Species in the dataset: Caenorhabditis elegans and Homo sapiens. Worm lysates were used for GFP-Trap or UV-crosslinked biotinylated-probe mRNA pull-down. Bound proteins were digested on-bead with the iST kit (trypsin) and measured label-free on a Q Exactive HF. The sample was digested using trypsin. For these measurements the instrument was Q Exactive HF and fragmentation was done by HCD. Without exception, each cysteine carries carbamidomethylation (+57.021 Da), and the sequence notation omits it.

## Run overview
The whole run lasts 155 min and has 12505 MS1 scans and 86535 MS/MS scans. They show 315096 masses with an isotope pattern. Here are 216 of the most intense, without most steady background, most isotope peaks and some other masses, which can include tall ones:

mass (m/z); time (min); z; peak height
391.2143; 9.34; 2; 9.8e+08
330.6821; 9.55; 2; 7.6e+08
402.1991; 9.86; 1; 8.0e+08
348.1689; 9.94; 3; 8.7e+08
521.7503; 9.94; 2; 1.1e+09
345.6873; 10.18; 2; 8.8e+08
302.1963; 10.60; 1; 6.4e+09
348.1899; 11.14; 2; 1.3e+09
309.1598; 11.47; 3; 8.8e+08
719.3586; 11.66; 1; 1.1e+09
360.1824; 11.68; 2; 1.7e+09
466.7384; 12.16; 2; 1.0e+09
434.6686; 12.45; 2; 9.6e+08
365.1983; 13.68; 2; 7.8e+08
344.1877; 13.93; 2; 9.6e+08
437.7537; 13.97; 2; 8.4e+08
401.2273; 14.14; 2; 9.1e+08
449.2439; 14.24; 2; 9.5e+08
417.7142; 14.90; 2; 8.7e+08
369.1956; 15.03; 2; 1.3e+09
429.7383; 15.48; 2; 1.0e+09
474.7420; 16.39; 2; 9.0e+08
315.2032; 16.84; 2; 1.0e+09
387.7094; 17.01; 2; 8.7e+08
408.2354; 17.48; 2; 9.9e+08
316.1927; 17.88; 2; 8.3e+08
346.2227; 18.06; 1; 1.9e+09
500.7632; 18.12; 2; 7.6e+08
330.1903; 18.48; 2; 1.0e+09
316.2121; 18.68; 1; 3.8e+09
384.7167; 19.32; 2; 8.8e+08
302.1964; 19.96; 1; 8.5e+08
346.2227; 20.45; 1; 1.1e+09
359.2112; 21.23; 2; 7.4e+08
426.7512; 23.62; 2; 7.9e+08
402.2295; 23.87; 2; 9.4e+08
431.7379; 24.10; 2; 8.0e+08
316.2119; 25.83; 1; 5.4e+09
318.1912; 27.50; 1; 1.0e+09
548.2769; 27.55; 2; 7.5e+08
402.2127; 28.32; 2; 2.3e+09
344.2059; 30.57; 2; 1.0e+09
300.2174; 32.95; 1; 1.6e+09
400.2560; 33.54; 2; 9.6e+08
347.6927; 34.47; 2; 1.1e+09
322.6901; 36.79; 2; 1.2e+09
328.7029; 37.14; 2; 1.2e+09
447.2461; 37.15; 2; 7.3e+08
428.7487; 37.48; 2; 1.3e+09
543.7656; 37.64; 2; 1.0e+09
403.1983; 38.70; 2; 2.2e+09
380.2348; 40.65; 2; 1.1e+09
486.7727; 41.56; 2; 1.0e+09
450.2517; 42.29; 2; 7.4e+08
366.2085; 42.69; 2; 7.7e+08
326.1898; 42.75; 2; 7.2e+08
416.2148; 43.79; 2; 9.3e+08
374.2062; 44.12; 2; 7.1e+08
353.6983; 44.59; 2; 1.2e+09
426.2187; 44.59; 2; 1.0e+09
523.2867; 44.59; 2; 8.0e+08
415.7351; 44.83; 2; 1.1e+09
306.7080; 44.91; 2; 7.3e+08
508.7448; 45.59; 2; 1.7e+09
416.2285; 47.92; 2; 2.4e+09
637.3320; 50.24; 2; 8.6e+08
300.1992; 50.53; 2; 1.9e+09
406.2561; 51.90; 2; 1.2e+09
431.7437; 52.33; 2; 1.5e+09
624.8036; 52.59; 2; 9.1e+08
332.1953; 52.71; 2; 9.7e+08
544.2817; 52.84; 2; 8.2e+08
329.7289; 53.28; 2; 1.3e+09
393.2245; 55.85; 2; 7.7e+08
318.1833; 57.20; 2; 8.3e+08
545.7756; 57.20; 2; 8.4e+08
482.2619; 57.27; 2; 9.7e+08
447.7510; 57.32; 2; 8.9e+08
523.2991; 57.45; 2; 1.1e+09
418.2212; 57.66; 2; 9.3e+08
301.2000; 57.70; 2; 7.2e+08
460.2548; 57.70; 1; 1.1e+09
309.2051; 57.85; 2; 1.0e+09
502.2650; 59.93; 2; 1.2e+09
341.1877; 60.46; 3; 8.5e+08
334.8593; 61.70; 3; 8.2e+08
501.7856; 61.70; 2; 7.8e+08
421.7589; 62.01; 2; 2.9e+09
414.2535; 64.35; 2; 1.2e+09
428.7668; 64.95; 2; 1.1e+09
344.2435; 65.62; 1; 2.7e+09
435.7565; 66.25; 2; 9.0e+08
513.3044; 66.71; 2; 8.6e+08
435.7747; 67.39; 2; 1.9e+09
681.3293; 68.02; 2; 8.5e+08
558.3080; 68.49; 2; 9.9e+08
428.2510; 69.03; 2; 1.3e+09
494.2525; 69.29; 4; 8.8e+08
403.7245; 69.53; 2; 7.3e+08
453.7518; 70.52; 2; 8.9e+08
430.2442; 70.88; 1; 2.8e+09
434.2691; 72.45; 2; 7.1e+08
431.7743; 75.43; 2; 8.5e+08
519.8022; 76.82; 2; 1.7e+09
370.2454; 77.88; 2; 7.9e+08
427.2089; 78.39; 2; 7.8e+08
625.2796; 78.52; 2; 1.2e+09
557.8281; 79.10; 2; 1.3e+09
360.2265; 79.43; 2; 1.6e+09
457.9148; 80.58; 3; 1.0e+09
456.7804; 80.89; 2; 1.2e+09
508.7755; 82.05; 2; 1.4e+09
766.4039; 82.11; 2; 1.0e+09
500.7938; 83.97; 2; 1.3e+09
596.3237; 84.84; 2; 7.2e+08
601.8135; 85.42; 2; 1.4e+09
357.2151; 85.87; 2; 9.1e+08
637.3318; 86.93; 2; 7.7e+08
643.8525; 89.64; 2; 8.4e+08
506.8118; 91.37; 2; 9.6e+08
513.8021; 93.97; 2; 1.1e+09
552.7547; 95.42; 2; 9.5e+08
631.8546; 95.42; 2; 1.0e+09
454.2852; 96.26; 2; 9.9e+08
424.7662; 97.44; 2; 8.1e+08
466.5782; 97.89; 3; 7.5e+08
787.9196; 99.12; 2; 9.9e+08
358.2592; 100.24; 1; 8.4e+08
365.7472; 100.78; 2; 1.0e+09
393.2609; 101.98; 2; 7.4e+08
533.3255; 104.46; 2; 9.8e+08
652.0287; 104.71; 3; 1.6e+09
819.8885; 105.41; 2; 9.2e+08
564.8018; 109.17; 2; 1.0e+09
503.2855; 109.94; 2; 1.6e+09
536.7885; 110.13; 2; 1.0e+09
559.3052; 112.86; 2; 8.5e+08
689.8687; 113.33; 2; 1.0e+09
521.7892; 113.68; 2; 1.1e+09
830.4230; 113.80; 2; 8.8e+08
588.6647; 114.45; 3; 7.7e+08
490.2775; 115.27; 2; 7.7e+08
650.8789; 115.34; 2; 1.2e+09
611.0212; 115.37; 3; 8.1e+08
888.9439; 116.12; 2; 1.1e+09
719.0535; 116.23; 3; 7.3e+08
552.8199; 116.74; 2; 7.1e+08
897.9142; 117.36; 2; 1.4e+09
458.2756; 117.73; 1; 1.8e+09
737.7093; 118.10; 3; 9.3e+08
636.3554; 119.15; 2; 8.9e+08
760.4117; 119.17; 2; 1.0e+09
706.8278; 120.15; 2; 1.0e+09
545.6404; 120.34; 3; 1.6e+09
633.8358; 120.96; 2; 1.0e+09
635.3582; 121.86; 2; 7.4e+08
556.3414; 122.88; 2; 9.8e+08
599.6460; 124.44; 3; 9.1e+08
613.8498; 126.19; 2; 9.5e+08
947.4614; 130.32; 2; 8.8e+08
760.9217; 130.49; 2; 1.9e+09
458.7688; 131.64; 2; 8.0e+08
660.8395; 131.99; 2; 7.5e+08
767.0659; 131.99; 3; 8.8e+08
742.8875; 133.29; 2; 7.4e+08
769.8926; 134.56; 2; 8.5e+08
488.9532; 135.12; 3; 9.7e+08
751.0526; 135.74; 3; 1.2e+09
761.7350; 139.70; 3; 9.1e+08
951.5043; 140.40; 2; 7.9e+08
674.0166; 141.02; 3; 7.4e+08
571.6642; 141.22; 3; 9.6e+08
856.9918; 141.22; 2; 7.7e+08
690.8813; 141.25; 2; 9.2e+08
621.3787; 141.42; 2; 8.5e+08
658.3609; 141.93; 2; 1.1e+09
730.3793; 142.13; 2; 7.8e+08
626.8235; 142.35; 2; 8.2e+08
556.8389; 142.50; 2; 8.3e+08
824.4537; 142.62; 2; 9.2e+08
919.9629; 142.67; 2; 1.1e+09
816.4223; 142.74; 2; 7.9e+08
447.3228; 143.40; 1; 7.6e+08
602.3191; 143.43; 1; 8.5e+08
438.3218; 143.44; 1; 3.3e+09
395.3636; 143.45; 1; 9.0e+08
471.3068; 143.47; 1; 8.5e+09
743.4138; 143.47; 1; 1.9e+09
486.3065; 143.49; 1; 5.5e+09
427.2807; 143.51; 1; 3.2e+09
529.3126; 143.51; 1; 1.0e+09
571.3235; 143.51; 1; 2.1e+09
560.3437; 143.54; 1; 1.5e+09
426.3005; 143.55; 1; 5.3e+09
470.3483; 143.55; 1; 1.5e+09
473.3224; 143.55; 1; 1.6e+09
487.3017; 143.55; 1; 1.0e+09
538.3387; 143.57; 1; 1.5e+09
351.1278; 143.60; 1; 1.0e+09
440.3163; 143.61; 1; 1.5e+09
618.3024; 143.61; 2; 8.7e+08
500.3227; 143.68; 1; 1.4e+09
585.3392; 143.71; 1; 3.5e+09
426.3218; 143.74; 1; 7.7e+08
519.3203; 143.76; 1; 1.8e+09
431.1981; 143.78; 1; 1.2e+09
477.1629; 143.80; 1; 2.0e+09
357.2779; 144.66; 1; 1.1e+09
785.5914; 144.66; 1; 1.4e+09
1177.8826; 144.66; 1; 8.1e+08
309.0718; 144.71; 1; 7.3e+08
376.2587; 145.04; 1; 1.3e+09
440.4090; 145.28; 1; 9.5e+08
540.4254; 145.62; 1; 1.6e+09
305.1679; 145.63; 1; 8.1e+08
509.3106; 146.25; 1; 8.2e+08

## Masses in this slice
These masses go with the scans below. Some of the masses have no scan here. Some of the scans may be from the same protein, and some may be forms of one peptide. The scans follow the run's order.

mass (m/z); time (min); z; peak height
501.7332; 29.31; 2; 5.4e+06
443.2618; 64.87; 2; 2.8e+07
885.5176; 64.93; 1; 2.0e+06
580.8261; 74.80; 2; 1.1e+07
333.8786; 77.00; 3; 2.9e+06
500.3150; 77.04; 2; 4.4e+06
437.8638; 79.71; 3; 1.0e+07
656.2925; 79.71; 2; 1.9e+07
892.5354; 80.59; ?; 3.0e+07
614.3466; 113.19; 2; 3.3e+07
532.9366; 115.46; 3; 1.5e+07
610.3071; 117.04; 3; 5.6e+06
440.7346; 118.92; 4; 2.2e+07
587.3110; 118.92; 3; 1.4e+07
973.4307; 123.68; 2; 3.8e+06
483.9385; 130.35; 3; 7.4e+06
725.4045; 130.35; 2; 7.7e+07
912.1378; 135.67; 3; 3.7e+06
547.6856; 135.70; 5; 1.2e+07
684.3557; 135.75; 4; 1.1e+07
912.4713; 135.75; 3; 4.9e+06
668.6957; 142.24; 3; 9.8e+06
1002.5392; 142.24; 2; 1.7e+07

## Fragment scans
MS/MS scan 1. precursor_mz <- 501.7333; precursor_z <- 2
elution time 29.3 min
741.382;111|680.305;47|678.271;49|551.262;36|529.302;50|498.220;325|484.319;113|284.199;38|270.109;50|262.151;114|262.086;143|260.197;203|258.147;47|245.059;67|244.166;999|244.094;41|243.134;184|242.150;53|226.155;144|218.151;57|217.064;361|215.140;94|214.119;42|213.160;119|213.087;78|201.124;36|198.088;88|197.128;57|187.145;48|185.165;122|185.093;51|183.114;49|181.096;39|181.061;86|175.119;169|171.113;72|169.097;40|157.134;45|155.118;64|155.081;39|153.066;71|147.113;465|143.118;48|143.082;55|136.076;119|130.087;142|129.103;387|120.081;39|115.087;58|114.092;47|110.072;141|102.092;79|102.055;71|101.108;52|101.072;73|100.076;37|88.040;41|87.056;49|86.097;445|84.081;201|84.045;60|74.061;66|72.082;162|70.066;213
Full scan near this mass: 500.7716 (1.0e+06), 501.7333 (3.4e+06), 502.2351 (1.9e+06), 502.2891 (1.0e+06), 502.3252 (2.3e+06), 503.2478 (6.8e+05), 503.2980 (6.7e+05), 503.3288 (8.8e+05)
Assignments: [(147.113, "y1+"), (244.166, "y2+"), (529.302, "y5+"), (741.382, "y7+"), (262.086, "b2+"), (129.103, "y1-H2O+"), (130.087, "y1-NH3+"), (226.155, "y2-H2O+"), (198.088, "b2-CH4SO+"), (245.059, "b2-NH3+"), (270.109, "int PDG"), (498.220, "int PDGLD"), (70.066, "imm. P"), (84.081, "imm. K-NH3"), (86.097, "imm. L/I"), (87.056, "imm. N"), (88.040, "imm. D"), (101.108, "imm. K")]
Leading candidate: M(+15.99)NPDGLDPK
Probability: 55%
Source protein: Alpha-mannosidase (aman-1, Q20829), if the peptide is right

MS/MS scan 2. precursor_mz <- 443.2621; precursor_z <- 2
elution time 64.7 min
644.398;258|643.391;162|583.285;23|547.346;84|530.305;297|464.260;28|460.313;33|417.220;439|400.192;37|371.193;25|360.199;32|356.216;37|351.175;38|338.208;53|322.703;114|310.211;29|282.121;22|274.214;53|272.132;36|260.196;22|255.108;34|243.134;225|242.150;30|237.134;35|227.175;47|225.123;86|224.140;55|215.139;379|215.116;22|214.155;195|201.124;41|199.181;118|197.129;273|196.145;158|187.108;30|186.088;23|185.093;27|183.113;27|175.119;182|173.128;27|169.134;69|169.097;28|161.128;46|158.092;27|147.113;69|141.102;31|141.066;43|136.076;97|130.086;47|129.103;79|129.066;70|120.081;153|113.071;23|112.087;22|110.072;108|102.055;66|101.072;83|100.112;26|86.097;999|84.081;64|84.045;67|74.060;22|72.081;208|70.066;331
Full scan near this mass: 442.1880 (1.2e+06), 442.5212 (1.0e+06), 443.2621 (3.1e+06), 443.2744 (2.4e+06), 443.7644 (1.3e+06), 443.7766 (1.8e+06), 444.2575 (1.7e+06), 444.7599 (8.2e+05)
Assignments: [(175.119, "y1+"), (360.199, "y3+"), (417.220, "y4+"), (530.305, "y5+"), (643.391, "y6+"), (243.134, "b2+"), (356.216, "b3+"), (158.092, "y1-NH3+"), (272.132, "y2-NH3+"), (400.192, "y4-NH3+"), (225.123, "b2-H2O+"), (338.208, "b3-H2O+"), (102.055, "a1+"), (215.139, "a2+"), (101.072, "int GA-CO"), (129.066, "int GA"), (186.088, "int AN"), (199.181, "int LL-CO"), (227.175, "int LL"), (242.150, "int LGA"), (84.045, "imm. E-H2O"), (86.097, "imm. L/I"), (112.087, "imm. R-NH3")]
Leading candidate: ELLLGANR
Probability: 98%
Source protein: Alpha-mannosidase (aman-1, Q20829)

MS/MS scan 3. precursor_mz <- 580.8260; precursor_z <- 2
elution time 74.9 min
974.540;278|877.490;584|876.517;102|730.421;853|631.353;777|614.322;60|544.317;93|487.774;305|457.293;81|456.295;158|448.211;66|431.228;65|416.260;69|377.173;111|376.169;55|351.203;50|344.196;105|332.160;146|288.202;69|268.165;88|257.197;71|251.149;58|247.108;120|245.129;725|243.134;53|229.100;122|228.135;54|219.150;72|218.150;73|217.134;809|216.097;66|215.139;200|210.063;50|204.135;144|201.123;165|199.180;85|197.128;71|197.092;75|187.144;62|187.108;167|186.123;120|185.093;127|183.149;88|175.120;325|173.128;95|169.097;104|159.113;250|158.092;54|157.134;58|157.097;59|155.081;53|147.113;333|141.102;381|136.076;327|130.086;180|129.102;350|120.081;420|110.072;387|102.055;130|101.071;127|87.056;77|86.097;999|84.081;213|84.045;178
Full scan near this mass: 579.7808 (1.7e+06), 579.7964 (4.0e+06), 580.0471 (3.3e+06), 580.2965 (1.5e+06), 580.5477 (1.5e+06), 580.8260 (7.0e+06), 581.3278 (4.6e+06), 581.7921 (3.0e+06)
Assignments: [(175.120, "y1+"), (288.202, "y2+"), (416.260, "y3+"), (544.317, "y4+"), (631.353, "y5+"), (730.421, "y6+"), (877.490, "y7+"), (974.540, "y8+"), (487.774, "y8++"), (187.108, "b2+"), (431.228, "b4+"), (158.092, "y1-NH3+"), (614.322, "y5-NH3+"), (169.097, "b2-H2O+"), (159.113, "a2+"), (157.097, "int SP-CO"), (185.093, "int SP"), (216.097, "int SQ"), (217.134, "int PF-CO"), (245.129, "int PF"), (332.160, "int SPF"), (344.196, "int PFV"), (84.045, "imm. Q-NH3"), (86.097, "imm. L/I"), (101.071, "imm. Q"), (120.081, "imm. F")]
Leading candidate: VSPFVSQQIR
Probability: 99%
Source protein: Alpha-mannosidase (aman-1, Q20829)

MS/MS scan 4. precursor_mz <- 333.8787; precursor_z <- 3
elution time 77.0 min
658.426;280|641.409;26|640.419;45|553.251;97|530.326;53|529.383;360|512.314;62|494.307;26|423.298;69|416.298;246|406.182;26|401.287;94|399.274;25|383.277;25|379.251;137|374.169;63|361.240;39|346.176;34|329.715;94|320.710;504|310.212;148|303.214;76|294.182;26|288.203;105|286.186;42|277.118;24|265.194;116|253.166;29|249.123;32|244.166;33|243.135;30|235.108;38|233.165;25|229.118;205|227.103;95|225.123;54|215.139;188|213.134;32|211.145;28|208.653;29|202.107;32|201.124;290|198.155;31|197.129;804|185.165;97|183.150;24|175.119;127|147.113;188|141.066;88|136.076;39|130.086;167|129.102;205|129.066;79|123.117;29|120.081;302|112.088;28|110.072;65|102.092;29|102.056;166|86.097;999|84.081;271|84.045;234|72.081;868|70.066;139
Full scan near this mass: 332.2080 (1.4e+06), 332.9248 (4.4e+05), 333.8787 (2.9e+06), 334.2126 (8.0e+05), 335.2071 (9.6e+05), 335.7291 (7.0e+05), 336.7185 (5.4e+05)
Assignments: [(147.113, "y1+"), (303.214, "y2+"), (416.298, "y3+"), (208.653, "y3++"), (529.383, "y4+"), (265.194, "y4++"), (658.426, "y5+"), (329.715, "y5++"), (379.251, "y6++"), (243.135, "b2+"), (129.102, "y1-H2O+"), (130.086, "y1-NH3+"), (286.186, "y2-NH3+"), (399.274, "y3-NH3+"), (640.419, "y5-H2O+"), (320.710, "y5-H2O++"), (225.123, "b2-H2O+"), (102.056, "a1+"), (215.139, "a2+"), (201.124, "int VE-CO"), (229.118, "int VE"), (383.277, "int LLR"), (72.081, "imm. V"), (84.045, "imm. E-H2O"), (84.081, "imm. K-NH3"), (86.097, "imm. L/I"), (112.088, "imm. R-NH3")]
Leading candidate: ELVELLRK
Probability: 99%
Source protein: Dihydroorotate dehydrogenase (quinone), mitochondrial (dhod-1, O01815)

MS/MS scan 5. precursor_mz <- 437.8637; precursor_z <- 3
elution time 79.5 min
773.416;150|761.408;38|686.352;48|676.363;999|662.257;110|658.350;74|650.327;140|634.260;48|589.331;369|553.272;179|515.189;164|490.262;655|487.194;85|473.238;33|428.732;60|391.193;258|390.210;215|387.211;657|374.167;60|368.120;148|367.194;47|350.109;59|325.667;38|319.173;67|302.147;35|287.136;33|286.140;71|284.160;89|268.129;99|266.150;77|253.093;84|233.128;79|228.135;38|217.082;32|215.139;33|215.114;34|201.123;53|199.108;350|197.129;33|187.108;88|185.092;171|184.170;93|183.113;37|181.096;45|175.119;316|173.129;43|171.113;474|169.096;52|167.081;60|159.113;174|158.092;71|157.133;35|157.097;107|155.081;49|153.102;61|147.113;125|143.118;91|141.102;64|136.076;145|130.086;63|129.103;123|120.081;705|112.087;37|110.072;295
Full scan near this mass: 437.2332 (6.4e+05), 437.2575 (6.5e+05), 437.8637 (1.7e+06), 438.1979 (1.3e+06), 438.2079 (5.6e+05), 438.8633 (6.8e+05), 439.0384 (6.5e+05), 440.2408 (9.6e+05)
Assignments: [(175.119, "y1+"), (319.173, "y3+"), (390.210, "y4+"), (553.272, "y5+"), (650.327, "y6+"), (325.667, "y6++"), (253.093, "b2+"), (368.120, "b3+"), (515.189, "b4+"), (662.257, "b5+"), (158.092, "y1-NH3+"), (215.114, "y2-NH3+"), (302.147, "y3-NH3+"), (350.109, "b3-H2O+"), (487.194, "a4+"), (634.260, "a5+"), (110.072, "imm. H"), (112.087, "imm. R-NH3"), (120.081, "imm. F"), (136.076, "imm. Y")]
Leading candidate: HDDFFPYASGR
Probability: 99%
Source protein: Alpha-mannosidase (aman-1, Q20829)

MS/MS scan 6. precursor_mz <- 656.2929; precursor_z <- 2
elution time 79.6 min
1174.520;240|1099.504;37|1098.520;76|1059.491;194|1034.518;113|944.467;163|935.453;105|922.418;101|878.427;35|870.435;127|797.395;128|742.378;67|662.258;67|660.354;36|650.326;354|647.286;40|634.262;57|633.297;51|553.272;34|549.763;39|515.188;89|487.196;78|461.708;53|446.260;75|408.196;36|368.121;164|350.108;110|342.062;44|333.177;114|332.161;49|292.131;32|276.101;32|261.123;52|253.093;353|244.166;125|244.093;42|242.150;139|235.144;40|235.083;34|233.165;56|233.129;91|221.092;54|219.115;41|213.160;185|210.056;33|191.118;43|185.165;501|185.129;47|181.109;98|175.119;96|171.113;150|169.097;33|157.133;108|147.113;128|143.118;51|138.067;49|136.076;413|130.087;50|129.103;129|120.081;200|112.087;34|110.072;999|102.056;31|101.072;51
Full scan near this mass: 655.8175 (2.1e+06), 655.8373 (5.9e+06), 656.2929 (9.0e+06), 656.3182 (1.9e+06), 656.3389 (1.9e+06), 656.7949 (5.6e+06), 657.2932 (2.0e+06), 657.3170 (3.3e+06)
Same neutral mass as scan 5, at another charge and at about the same time. The peaks in common include that scan's b2+, b3+, b4+, b5+, y1+, y5+ and y6+.
Assignments: [(175.119, "y1+"), (553.272, "y5+"), (650.326, "y6+"), (797.395, "y7+"), (944.467, "y8+"), (1059.491, "y9+"), (1174.520, "y10+"), (253.093, "b2+"), (368.121, "b3+"), (515.188, "b4+"), (662.258, "b5+"), (633.297, "y6-NH3+"), (235.083, "b2-H2O+"), (350.108, "b3-H2O+"), (487.196, "a4+"), (634.262, "a5+"), (647.286, "precursor-H2O++"), (233.129, "int PY-CO"), (261.123, "int PY"), (332.161, "int PYA"), (110.072, "imm. H"), (112.087, "imm. R-NH3"), (120.081, "imm. F"), (136.076, "imm. Y")]
Leading candidate: HDDFFPYASGR
Probability: 99%
Source protein: Alpha-mannosidase (aman-1, Q20829)

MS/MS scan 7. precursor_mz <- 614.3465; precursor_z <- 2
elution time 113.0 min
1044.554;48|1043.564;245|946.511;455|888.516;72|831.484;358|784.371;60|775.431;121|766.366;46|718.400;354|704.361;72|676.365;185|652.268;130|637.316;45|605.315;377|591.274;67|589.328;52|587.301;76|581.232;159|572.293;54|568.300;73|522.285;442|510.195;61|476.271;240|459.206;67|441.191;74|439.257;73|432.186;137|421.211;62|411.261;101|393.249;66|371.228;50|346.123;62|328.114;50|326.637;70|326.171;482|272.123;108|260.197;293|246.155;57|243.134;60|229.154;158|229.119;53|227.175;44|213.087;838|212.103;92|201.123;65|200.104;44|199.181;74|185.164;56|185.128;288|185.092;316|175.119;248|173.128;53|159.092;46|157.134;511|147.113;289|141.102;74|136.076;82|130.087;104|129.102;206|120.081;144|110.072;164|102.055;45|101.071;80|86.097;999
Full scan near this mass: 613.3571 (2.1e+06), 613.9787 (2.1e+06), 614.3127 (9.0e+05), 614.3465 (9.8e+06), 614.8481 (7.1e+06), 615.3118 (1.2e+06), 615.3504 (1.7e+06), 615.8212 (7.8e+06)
Assignments: [(147.113, "y1+"), (260.197, "y2+"), (476.271, "y4+"), (605.315, "y5+"), (718.400, "y6+"), (831.484, "y7+"), (946.511, "y8+"), (1043.564, "y9+"), (522.285, "y9++"), (185.128, "b2+"), (129.102, "y1-H2O+"), (130.087, "y1-NH3+"), (371.228, "y3-H2O+"), (587.301, "y5-H2O+"), (157.134, "a2+"), (185.092, "int PD-CO"), (199.181, "int LI-CO"), (201.123, "int DL-CO"), (213.087, "int PD"), (227.175, "int LI"), (229.119, "int DL"), (243.134, "int IE"), (326.171, "int PDL"), (328.114, "int ESE-H2O"), (346.123, "int ESE"), (439.257, "int PDLI"), (459.206, "int IESE"), (568.300, "int PDLIE"), (86.097, "imm. L/I"), (102.055, "imm. E")]
Leading candidate: IAPDLIESELK
Probability: 99%
Source protein: Dihydroorotate dehydrogenase (quinone), mitochondrial (dhod-1, O01815)
Probable co-eluting peptide: HADDAAAQTALVSSVLDR, charge 3, m/z 613.98; its peaks: y1+ 175.119, b5+ 510.195, b6+ 581.232, y5+ 589.328, b7+ 652.268, y6+ 676.365, y7+ 775.431, y8+ 888.516

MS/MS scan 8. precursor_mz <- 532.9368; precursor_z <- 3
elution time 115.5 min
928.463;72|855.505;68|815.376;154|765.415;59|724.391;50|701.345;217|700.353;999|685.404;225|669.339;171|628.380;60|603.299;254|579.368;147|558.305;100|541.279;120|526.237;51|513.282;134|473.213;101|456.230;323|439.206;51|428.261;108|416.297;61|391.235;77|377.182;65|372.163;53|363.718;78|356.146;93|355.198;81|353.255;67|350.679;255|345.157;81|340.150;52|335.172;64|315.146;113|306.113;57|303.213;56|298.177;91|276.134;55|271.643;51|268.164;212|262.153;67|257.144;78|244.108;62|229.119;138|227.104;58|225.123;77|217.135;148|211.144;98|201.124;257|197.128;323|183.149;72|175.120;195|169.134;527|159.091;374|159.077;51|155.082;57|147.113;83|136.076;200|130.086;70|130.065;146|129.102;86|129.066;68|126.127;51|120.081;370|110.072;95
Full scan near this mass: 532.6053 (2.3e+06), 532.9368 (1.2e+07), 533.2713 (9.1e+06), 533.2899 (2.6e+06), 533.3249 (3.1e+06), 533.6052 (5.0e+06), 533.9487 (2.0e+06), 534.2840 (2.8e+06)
Assignments: [(175.120, "y1+"), (262.153, "y2+"), (456.230, "y4+"), (603.299, "y5+"), (700.353, "y6+"), (350.679, "y6++"), (815.376, "y7+"), (928.463, "y8+"), (197.128, "b2+"), (298.177, "b3+"), (355.198, "b4+"), (541.279, "b5+"), (669.339, "b6+"), (439.206, "y4-NH3+"), (169.134, "a2+"), (513.282, "a5+"), (159.077, "int TG"), (201.124, "int VT"), (229.119, "int ID"), (244.108, "int GW"), (315.146, "int WQ"), (345.157, "int TGW"), (473.213, "int TGWQ"), (526.237, "int PFGHS"), (110.072, "imm. H"), (120.081, "imm. F"), (159.091, "imm. W")]
Leading candidate: PVTGWQIDPFGHSR
Probability: 99%
Source protein: Alpha-mannosidase (aman-1, Q20829)

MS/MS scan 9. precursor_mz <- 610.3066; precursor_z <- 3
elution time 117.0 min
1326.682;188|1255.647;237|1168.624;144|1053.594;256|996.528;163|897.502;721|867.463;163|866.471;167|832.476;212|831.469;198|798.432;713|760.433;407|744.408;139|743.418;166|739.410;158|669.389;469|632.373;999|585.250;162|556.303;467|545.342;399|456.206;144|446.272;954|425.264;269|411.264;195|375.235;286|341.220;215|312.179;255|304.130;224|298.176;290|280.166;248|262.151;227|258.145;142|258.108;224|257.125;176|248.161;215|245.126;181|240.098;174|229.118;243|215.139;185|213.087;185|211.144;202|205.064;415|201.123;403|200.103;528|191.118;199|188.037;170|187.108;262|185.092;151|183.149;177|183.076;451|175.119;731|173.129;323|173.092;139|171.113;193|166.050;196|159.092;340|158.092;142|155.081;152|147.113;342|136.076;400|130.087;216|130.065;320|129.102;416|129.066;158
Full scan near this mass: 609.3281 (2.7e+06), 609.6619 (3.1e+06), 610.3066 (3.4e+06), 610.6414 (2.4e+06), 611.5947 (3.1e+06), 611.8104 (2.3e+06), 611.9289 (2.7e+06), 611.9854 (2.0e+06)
Assignments: [(175.119, "y1+"), (312.179, "y2+"), (425.264, "y3+"), (556.303, "y4+"), (669.389, "y5+"), (798.432, "y6+"), (897.502, "y7+"), (1053.594, "y9+"), (1168.624, "y10+"), (1255.647, "y11+"), (1326.682, "y12+"), (200.103, "b2+"), (257.125, "b3+"), (158.092, "y1-NH3+"), (183.076, "b2-NH3+"), (240.098, "b3-NH3+"), (258.145, "int VAS")]
Leading candidate: AQGM(+15.99)VASDGVVEIMLHR
Probability: 99%
Source protein: Alpha-mannosidase (aman-1, Q20829)
Probable co-eluting peptide: IPSLPTEQEAQSVALSR, charge 3, m/z 609.33; its peaks: b2+ 211.144, y2+ 262.151, b3+ 298.176, y3+ 375.235, b4+ 411.264, y4+ 446.272, y5+ 545.342, y6+ 632.373, y7+ 760.433, y8+ 831.469, b8+ 866.471

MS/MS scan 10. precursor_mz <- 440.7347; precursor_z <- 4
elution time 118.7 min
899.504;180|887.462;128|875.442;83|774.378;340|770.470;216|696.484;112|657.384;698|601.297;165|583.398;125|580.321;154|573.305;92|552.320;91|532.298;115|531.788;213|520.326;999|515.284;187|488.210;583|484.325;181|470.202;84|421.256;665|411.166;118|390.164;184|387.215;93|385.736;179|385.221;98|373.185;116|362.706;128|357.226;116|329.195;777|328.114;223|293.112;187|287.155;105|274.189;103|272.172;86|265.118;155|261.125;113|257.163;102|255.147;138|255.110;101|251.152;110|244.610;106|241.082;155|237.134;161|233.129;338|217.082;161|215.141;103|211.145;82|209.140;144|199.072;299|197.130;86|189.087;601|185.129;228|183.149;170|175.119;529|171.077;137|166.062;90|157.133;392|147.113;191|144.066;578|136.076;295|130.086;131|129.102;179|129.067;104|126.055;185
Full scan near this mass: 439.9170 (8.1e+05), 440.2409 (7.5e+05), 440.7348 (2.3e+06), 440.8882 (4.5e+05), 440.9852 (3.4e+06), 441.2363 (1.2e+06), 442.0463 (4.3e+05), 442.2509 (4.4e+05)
Assignments: [(175.119, "y1+"), (274.189, "y2+"), (421.256, "y3+"), (520.326, "y4+"), (657.384, "y5+"), (329.195, "y5++"), (770.470, "y6+"), (385.736, "y6++"), (899.504, "y7+"), (531.788, "y8++"), (580.321, "y9++"), (387.215, "y9+++"), (515.284, "y12+++"), (217.082, "b2+"), (488.210, "b4+"), (244.610, "b4++"), (601.297, "b5+"), (257.163, "y2-NH3+"), (199.072, "b2-H2O+"), (470.202, "b4-H2O+"), (189.087, "a2+"), (183.149, "int LP-CO"), (209.140, "int HV-CO"), (211.145, "int LP"), (233.129, "int PY-CO"), (237.134, "int HV"), (251.152, "int IH"), (261.125, "int PY"), (265.118, "int YE-CO"), (293.112, "int YE"), (373.185, "int TDR"), (385.221, "int DRL"), (390.164, "int PYE"), (136.076, "imm. Y")]
Leading candidate: DTDRLPYEIHVFVR
Probability: 99%
Source protein: Alpha-mannosidase (aman-1, Q20829)

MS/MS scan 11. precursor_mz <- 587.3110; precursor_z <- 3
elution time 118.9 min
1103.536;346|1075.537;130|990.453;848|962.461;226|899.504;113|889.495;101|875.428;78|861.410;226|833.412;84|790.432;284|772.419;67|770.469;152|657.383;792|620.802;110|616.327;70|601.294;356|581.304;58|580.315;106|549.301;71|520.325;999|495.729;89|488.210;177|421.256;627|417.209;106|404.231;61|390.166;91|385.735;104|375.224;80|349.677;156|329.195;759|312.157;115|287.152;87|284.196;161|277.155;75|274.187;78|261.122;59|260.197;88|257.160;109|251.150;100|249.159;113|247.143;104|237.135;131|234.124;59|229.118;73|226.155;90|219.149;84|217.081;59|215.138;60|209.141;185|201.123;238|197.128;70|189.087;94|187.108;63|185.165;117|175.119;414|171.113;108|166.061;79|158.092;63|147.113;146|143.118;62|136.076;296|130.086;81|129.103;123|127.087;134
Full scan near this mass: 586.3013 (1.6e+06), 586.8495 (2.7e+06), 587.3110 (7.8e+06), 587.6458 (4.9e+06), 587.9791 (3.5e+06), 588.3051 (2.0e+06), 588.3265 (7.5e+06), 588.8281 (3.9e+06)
The same neutral mass as scan 10, in a different charge state and at about the same time. The peaks in common include scan 10's y3+, y4+, y5+, y5++, y6+, y6++, y7+ and y9++.
Assignments: [(175.119, "y1+"), (274.187, "y2+"), (421.256, "y3+"), (520.325, "y4+"), (657.383, "y5+"), (329.195, "y5++"), (770.469, "y6+"), (385.735, "y6++"), (899.504, "y7+"), (580.315, "y9++"), (772.419, "y12++"), (217.081, "b2+"), (488.210, "b4+"), (601.294, "b5+"), (349.677, "b6++"), (861.410, "b7+"), (990.453, "b8+"), (495.729, "b8++"), (1103.536, "b9+"), (620.802, "b10++"), (158.092, "y1-NH3+"), (257.160, "y2-NH3+"), (404.231, "y3-NH3+"), (189.087, "a2+"), (833.412, "a7+"), (962.461, "a8+"), (1075.537, "a9+"), (581.304, "precursor-H2O+++"), (209.141, "int HV-CO"), (219.149, "int VF-CO"), (237.135, "int HV"), (247.143, "int VF"), (251.150, "int IH"), (261.122, "int PY"), (390.166, "int PYE"), (136.076, "imm. Y")]
Leading candidate: DTDRLPYEIHVFVR
Probability: 99%
Source protein: Alpha-mannosidase (aman-1, Q20829)

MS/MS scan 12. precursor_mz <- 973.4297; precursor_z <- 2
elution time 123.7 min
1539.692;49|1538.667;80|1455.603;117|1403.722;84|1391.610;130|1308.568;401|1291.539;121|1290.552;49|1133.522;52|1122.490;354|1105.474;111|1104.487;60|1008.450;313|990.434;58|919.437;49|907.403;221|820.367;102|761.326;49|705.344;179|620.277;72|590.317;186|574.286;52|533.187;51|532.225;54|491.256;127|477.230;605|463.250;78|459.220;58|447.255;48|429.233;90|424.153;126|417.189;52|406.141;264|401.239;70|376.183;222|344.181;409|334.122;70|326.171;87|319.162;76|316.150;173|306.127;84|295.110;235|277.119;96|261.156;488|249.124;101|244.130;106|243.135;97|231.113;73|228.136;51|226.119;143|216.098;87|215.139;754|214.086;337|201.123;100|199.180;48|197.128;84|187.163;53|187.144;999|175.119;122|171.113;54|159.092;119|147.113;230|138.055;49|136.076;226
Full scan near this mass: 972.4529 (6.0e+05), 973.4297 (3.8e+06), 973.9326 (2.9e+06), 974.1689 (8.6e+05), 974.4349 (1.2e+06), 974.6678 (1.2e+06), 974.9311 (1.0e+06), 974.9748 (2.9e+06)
Assignments: [(147.113, "y1+"), (261.156, "y2+"), (376.183, "y3+"), (477.230, "y4+"), (590.317, "y5+"), (705.344, "y6+"), (820.367, "y7+"), (907.403, "y8+"), (1008.450, "y9+"), (1122.490, "y10+"), (1308.568, "y11+"), (1455.603, "y12+"), (215.139, "b2+"), (344.181, "b3+"), (491.256, "b4+"), (244.130, "y2-NH3+"), (459.220, "y4-H2O+"), (990.434, "y9-H2O+"), (1104.487, "y10-H2O+"), (1105.474, "y10-NH3+"), (1290.552, "y11-H2O+"), (1291.539, "y11-NH3+"), (1391.610, "y12-CH4SO+"), (197.128, "b2-H2O+"), (326.171, "b3-H2O+"), (574.286, "b5-CH4SO+"), (620.277, "b5-H2O+"), (187.144, "a2+"), (216.098, "int NT"), (243.135, "int LE"), (249.124, "int EF-CO"), (277.119, "int EF"), (295.110, "int FM(+15.99)"), (306.127, "int M(+15.99)W-CO"), (334.122, "int M(+15.99)W"), (406.141, "int EFM(+15.99)-H2O"), (424.153, "int EFM(+15.99)"), (159.092, "imm. W")]
Leading candidate: TLEFM(+15.99)WNTSDDITDNK
Probability: 99%
Source protein: Alpha-mannosidase (aman-1, Q20829)

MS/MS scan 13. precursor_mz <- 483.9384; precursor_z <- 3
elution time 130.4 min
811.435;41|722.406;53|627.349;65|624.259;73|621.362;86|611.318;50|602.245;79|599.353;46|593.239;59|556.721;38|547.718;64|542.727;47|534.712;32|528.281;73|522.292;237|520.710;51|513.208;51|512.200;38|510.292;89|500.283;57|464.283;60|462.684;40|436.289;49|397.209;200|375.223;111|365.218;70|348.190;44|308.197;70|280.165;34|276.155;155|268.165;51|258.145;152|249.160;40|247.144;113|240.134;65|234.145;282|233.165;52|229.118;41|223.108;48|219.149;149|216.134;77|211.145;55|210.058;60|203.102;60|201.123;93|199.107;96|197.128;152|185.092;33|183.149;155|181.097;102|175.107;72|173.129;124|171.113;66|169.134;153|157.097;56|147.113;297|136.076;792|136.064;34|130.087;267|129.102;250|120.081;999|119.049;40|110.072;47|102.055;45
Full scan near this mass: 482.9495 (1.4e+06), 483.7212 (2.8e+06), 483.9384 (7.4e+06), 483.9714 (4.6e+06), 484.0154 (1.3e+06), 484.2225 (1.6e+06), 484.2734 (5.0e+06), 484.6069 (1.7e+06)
Assignments: [(147.113, "y1+"), (276.155, "y2+"), (375.223, "y3+"), (522.292, "y4+"), (621.362, "y5+"), (722.406, "y6+"), (197.128, "b2+"), (464.283, "b5+"), (627.349, "b6+"), (129.102, "y1-H2O+"), (130.087, "y1-NH3+"), (258.145, "y2-H2O+"), (811.435, "b8-H2O+"), (169.134, "a2+"), (436.289, "a5+"), (599.353, "a6+"), (171.113, "int LG"), (173.129, "int TV-CO"), (175.107, "int TT-CO"), (183.149, "int PL-CO"), (185.092, "int TT-H2O"), (201.123, "int TV"), (203.102, "int TT"), (211.145, "int PL"), (219.149, "int VF-CO"), (229.118, "int VE"), (247.144, "int VF"), (268.165, "int PLG"), (308.197, "int PPL"), (348.190, "int TVF"), (365.218, "int PPLG"), (528.281, "int PPLGY"), (102.055, "imm. E"), (120.081, "imm. F"), (136.076, "imm. Y")]
Leading candidate: VPPLGYTTVFVEK
Probability: 99%
Source protein: Alpha-mannosidase (aman-1, Q20829)

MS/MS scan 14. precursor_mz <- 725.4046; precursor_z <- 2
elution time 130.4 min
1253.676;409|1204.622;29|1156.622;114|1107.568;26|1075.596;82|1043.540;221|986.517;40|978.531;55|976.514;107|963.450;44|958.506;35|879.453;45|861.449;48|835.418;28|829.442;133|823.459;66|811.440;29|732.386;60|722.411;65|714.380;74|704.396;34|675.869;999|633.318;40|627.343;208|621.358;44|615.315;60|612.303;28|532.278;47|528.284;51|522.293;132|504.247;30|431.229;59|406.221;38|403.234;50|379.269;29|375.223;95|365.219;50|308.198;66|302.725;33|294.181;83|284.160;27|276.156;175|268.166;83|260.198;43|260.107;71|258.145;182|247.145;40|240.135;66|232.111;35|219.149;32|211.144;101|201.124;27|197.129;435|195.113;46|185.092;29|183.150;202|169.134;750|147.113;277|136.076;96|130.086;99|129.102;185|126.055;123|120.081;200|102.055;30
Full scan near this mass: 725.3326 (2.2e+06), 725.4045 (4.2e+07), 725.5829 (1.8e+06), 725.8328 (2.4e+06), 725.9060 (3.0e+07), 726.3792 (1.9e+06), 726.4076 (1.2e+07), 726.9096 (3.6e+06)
Same neutral mass as scan 13, at another charge and at about the same time. Recurring here: that scan's b2+, b6+, y1+, y2+, y3+, y4+, y5+ and y6+.
Assignments: [(147.113, "y1+"), (276.156, "y2+"), (375.223, "y3+"), (522.293, "y4+"), (621.358, "y5+"), (722.411, "y6+"), (823.459, "y7+"), (986.517, "y8+"), (1043.540, "y9+"), (1156.622, "y10+"), (1253.676, "y11+"), (675.869, "y12++"), (197.129, "b2+"), (294.181, "b3+"), (627.343, "b6+"), (829.442, "b8+"), (1075.596, "b10+"), (129.102, "y1-H2O+"), (130.086, "y1-NH3+"), (258.145, "y2-H2O+"), (704.396, "y6-H2O+"), (811.440, "b8-H2O+"), (169.134, "a2+"), (183.150, "int PL-CO"), (195.113, "int PP"), (201.124, "int TV"), (211.144, "int PL"), (219.149, "int VF-CO"), (247.145, "int VF"), (268.166, "int PLG"), (308.198, "int PPL"), (365.219, "int PPLG"), (431.229, "int PLGY"), (528.284, "int PPLGY"), (532.278, "int PLGYT"), (102.055, "imm. E"), (120.081, "imm. F"), (136.076, "imm. Y")]
Leading candidate: VPPLGYTTVFVEK
Probability: 99%
Source protein: Alpha-mannosidase (aman-1, Q20829)

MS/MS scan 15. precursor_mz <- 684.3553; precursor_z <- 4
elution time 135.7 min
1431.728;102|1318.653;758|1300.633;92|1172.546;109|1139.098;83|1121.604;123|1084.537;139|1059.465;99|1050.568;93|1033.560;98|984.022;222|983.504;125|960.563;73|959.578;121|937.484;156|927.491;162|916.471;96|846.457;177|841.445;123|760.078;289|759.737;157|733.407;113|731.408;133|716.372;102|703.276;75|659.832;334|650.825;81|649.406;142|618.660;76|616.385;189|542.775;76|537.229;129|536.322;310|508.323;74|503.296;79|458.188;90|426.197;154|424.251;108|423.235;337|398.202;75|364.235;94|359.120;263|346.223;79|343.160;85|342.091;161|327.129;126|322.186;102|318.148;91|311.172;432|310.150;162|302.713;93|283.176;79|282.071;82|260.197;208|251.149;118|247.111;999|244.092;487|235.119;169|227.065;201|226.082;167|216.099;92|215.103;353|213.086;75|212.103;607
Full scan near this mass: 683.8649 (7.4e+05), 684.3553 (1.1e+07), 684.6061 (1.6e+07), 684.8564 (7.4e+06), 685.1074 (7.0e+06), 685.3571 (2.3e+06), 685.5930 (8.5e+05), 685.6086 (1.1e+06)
Assignments: [(260.197, "y2+"), (503.296, "y4+"), (616.385, "y5+"), (731.408, "y6+"), (983.504, "y8+"), (1084.537, "y9+"), (542.775, "y9++"), (1318.653, "y11+"), (659.832, "y11++"), (1431.728, "y12+"), (716.372, "y12++"), (841.445, "y14++"), (927.491, "y16++"), (618.660, "y16+++"), (984.022, "y17++"), (1033.560, "y18++"), (1139.098, "y20++"), (759.737, "y20+++"), (215.103, "b2+"), (343.160, "b3+"), (458.188, "b4+"), (1300.633, "y11-H2O+"), (650.825, "y11-H2O++"), (537.229, "b5-H2O+"), (310.150, "int TAH"), (311.172, "int PNV"), (322.186, "int AHL"), (327.129, "int DPN"), (359.120, "int DQD"), (364.235, "int HLI"), (423.235, "int ITAH"), (426.197, "int DPNV"), (703.276, "int PHTHDD"), (760.078, "y20+++ iso1")]
Leading candidate: VDQDPNVITAHLIPHTHDDLGWIK
Probability: 99%
Source protein: Alpha-mannosidase (aman-1, Q20829)

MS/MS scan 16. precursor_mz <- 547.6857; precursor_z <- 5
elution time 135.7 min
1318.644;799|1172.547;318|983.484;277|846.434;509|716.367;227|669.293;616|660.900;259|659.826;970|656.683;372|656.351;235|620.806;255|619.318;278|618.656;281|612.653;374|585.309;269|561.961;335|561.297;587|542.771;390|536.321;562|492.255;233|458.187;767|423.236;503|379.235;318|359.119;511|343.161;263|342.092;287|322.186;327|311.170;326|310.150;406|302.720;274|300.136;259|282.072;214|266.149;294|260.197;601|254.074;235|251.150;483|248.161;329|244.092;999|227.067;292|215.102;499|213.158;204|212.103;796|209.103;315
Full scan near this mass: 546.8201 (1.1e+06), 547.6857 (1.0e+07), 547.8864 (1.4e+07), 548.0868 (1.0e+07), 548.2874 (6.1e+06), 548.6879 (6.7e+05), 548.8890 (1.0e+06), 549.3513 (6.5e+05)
Same neutral mass as scan 15, at another charge and at about the same time. Shared peaks include that scan's b4+, y2+, y8+, y9++, y11+, y11++, y12++ and y16+++.
Assignments: [(260.197, "y2+"), (846.434, "y7+"), (983.484, "y8+"), (492.255, "y8++"), (542.771, "y9++"), (1318.644, "y11+"), (659.826, "y11++"), (716.367, "y12++"), (561.297, "y14+++"), (618.656, "y16+++"), (656.351, "y17+++"), (215.102, "b2+"), (343.161, "b3+"), (458.187, "b4+"), (669.293, "b6+"), (1172.547, "b11-H2O+"), (209.103, "int AH"), (212.103, "int PN"), (213.158, "int VI"), (244.092, "int DQ"), (251.150, "int HL"), (310.150, "int TAH"), (311.170, "int PNV"), (322.186, "int AHL"), (359.119, "int DQD"), (423.236, "int ITAH"), (656.683, "y17+++ iso1")]
Leading candidate: VDQDPNVITAHLIPHTHDDLGWIK
Probability: 99%
Source protein: Alpha-mannosidase (aman-1, Q20829)

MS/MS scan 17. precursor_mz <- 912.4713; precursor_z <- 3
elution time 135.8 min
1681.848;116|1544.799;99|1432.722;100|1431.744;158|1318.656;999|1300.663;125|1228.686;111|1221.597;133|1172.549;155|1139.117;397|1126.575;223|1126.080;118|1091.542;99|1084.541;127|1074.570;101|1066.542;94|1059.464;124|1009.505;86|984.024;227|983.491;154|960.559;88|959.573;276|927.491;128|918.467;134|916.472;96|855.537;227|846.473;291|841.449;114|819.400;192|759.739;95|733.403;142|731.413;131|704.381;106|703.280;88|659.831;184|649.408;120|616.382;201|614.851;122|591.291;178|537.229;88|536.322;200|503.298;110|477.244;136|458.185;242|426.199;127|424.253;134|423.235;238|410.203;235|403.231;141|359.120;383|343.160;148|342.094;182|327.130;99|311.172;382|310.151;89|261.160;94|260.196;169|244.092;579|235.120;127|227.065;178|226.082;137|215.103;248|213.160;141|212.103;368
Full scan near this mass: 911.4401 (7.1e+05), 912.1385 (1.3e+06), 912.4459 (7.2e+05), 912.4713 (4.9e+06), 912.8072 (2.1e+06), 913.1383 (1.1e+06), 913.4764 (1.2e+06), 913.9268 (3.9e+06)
Assignments: [(260.196, "y2+"), (503.298, "y4+"), (616.382, "y5+"), (731.413, "y6+"), (983.491, "y8+"), (1084.541, "y9+"), (1221.597, "y10+"), (1318.656, "y11+"), (659.831, "y11++"), (1431.744, "y12+"), (1544.799, "y13+"), (1681.848, "y14+"), (841.449, "y14++"), (927.491, "y16++"), (984.024, "y17++"), (1139.117, "y20++"), (215.103, "b2+"), (343.160, "b3+"), (458.185, "b4+"), (1066.542, "y9-H2O+"), (1300.663, "y11-H2O+"), (918.467, "y16-H2O++"), (537.229, "b5-H2O+"), (1172.549, "b11-H2O+"), (212.103, "int PN"), (213.160, "int VI"), (235.120, "int PH"), (244.092, "int DQ"), (310.151, "int TAH"), (311.172, "int PNV"), (327.130, "int DPN"), (359.120, "int DQD"), (423.235, "int ITAH"), (424.253, "int PNVI"), (426.199, "int DPNV"), (703.280, "int PHTHDD")]
Leading candidate: VDQDPNVITAHLIPHTHDDLGWIK with an M+1 precursor
Probability: 99%
Source protein: Alpha-mannosidase (aman-1, Q20829)

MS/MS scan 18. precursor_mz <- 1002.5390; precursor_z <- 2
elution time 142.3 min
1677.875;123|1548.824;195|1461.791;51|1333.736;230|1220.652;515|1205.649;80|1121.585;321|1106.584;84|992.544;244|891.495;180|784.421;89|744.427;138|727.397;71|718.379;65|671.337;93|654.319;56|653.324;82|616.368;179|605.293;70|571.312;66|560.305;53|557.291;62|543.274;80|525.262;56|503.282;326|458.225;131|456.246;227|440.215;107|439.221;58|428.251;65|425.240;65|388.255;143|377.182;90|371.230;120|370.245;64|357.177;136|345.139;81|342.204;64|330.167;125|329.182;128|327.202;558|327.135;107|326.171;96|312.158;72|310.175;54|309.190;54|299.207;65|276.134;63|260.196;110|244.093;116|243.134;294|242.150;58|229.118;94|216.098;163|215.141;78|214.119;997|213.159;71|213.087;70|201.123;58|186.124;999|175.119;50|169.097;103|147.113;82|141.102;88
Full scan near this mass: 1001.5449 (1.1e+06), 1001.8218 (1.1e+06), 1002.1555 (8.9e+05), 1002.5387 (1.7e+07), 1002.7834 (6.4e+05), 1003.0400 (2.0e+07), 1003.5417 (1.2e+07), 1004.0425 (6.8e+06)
Assignments: [(147.113, "y1+"), (260.196, "y2+"), (388.255, "y3+"), (503.282, "y4+"), (616.368, "y5+"), (744.427, "y6+"), (891.495, "y7+"), (992.544, "y8+"), (1121.585, "y9+"), (1220.652, "y10+"), (1333.736, "y11+"), (1461.791, "y12+"), (1548.824, "y13+"), (1677.875, "y14+"), (214.119, "b2+"), (327.202, "b3+"), (456.246, "b4+"), (543.274, "b5+"), (671.337, "b6+"), (784.421, "b7+"), (370.245, "y3-H2O+"), (371.230, "y3-NH3+"), (727.397, "y6-NH3+"), (309.190, "b3-H2O+"), (310.175, "b3-NH3+"), (439.221, "b4-NH3+"), (525.262, "b5-H2O+"), (653.324, "b6-H2O+"), (186.124, "a2+"), (299.207, "a3+"), (428.251, "a4+"), (201.123, "int VE-CO"), (213.159, "int VL"), (215.141, "int LE-CO"), (216.098, "int SQ"), (229.118, "int VE"), (242.150, "int QI"), (243.134, "int LE"), (244.093, "int DQ"), (276.134, "int FQ"), (312.158, "int LES-H2O"), (329.182, "int SQI"), (330.167, "int LES"), (342.204, "int VLE"), (345.139, "int ESQ"), (357.177, "int QID"), (377.182, "int TFQ"), (458.225, "int LESQ")]
Leading candidate: NVLESQIVETFQIDQLK
Probability: 99%
Source protein: Alpha-mannosidase (aman-1, Q20829)

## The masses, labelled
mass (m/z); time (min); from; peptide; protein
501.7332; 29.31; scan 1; M(+15.99)NPDGLDPK (uncertain); aman-1, if the peptide is right
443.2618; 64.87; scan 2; ELLLGANR; aman-1
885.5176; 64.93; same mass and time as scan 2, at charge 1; ELLLGANR; aman-1
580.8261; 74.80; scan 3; VSPFVSQQIR; aman-1
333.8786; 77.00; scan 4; ELVELLRK; dhod-1
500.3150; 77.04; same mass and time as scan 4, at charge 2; ELVELLRK; dhod-1
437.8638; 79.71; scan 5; HDDFFPYASGR; aman-1
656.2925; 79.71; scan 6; HDDFFPYASGR; aman-1
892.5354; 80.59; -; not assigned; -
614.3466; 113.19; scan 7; IAPDLIESELK; dhod-1
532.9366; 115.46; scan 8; PVTGWQIDPFGHSR; aman-1
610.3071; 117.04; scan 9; AQGM(+15.99)VASDGVVEIMLHR; aman-1
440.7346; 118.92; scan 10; DTDRLPYEIHVFVR; aman-1
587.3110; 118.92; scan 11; DTDRLPYEIHVFVR; aman-1
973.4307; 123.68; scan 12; TLEFM(+15.99)WNTSDDITDNK; aman-1
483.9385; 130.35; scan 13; VPPLGYTTVFVEK; aman-1
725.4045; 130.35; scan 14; VPPLGYTTVFVEK; aman-1
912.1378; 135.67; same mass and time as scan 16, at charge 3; VDQDPNVITAHLIPHTHDDLGWIK; aman-1
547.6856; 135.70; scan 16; VDQDPNVITAHLIPHTHDDLGWIK; aman-1
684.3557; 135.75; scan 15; VDQDPNVITAHLIPHTHDDLGWIK; aman-1
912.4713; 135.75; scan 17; VDQDPNVITAHLIPHTHDDLGWIK with an M+1 precursor; aman-1
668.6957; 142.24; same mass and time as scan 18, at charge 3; NVLESQIVETFQIDQLK; aman-1
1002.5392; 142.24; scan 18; NVLESQIVETFQIDQLK; aman-1

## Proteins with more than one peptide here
- Scans 2, 3, 5, 6, 8, 9, 10, 11, 12, 13, 14, 15, 16, 17 and 18: 10 peptides of Alpha-mannosidase (aman-1, Q20829). These scans cover residues 29-52, 162-175, 207-222, 344-354, 511-554, 658-667, 765-781 and 914-921 of its 955 residues. Scan 1 may belong here too.
- Scans 4 and 7: 2 peptides of Dihydroorotate dehydrogenase (quinone), mitochondrial (dhod-1, O01815). These scans cover residues 266-276 and 385-392 of its 411 residues.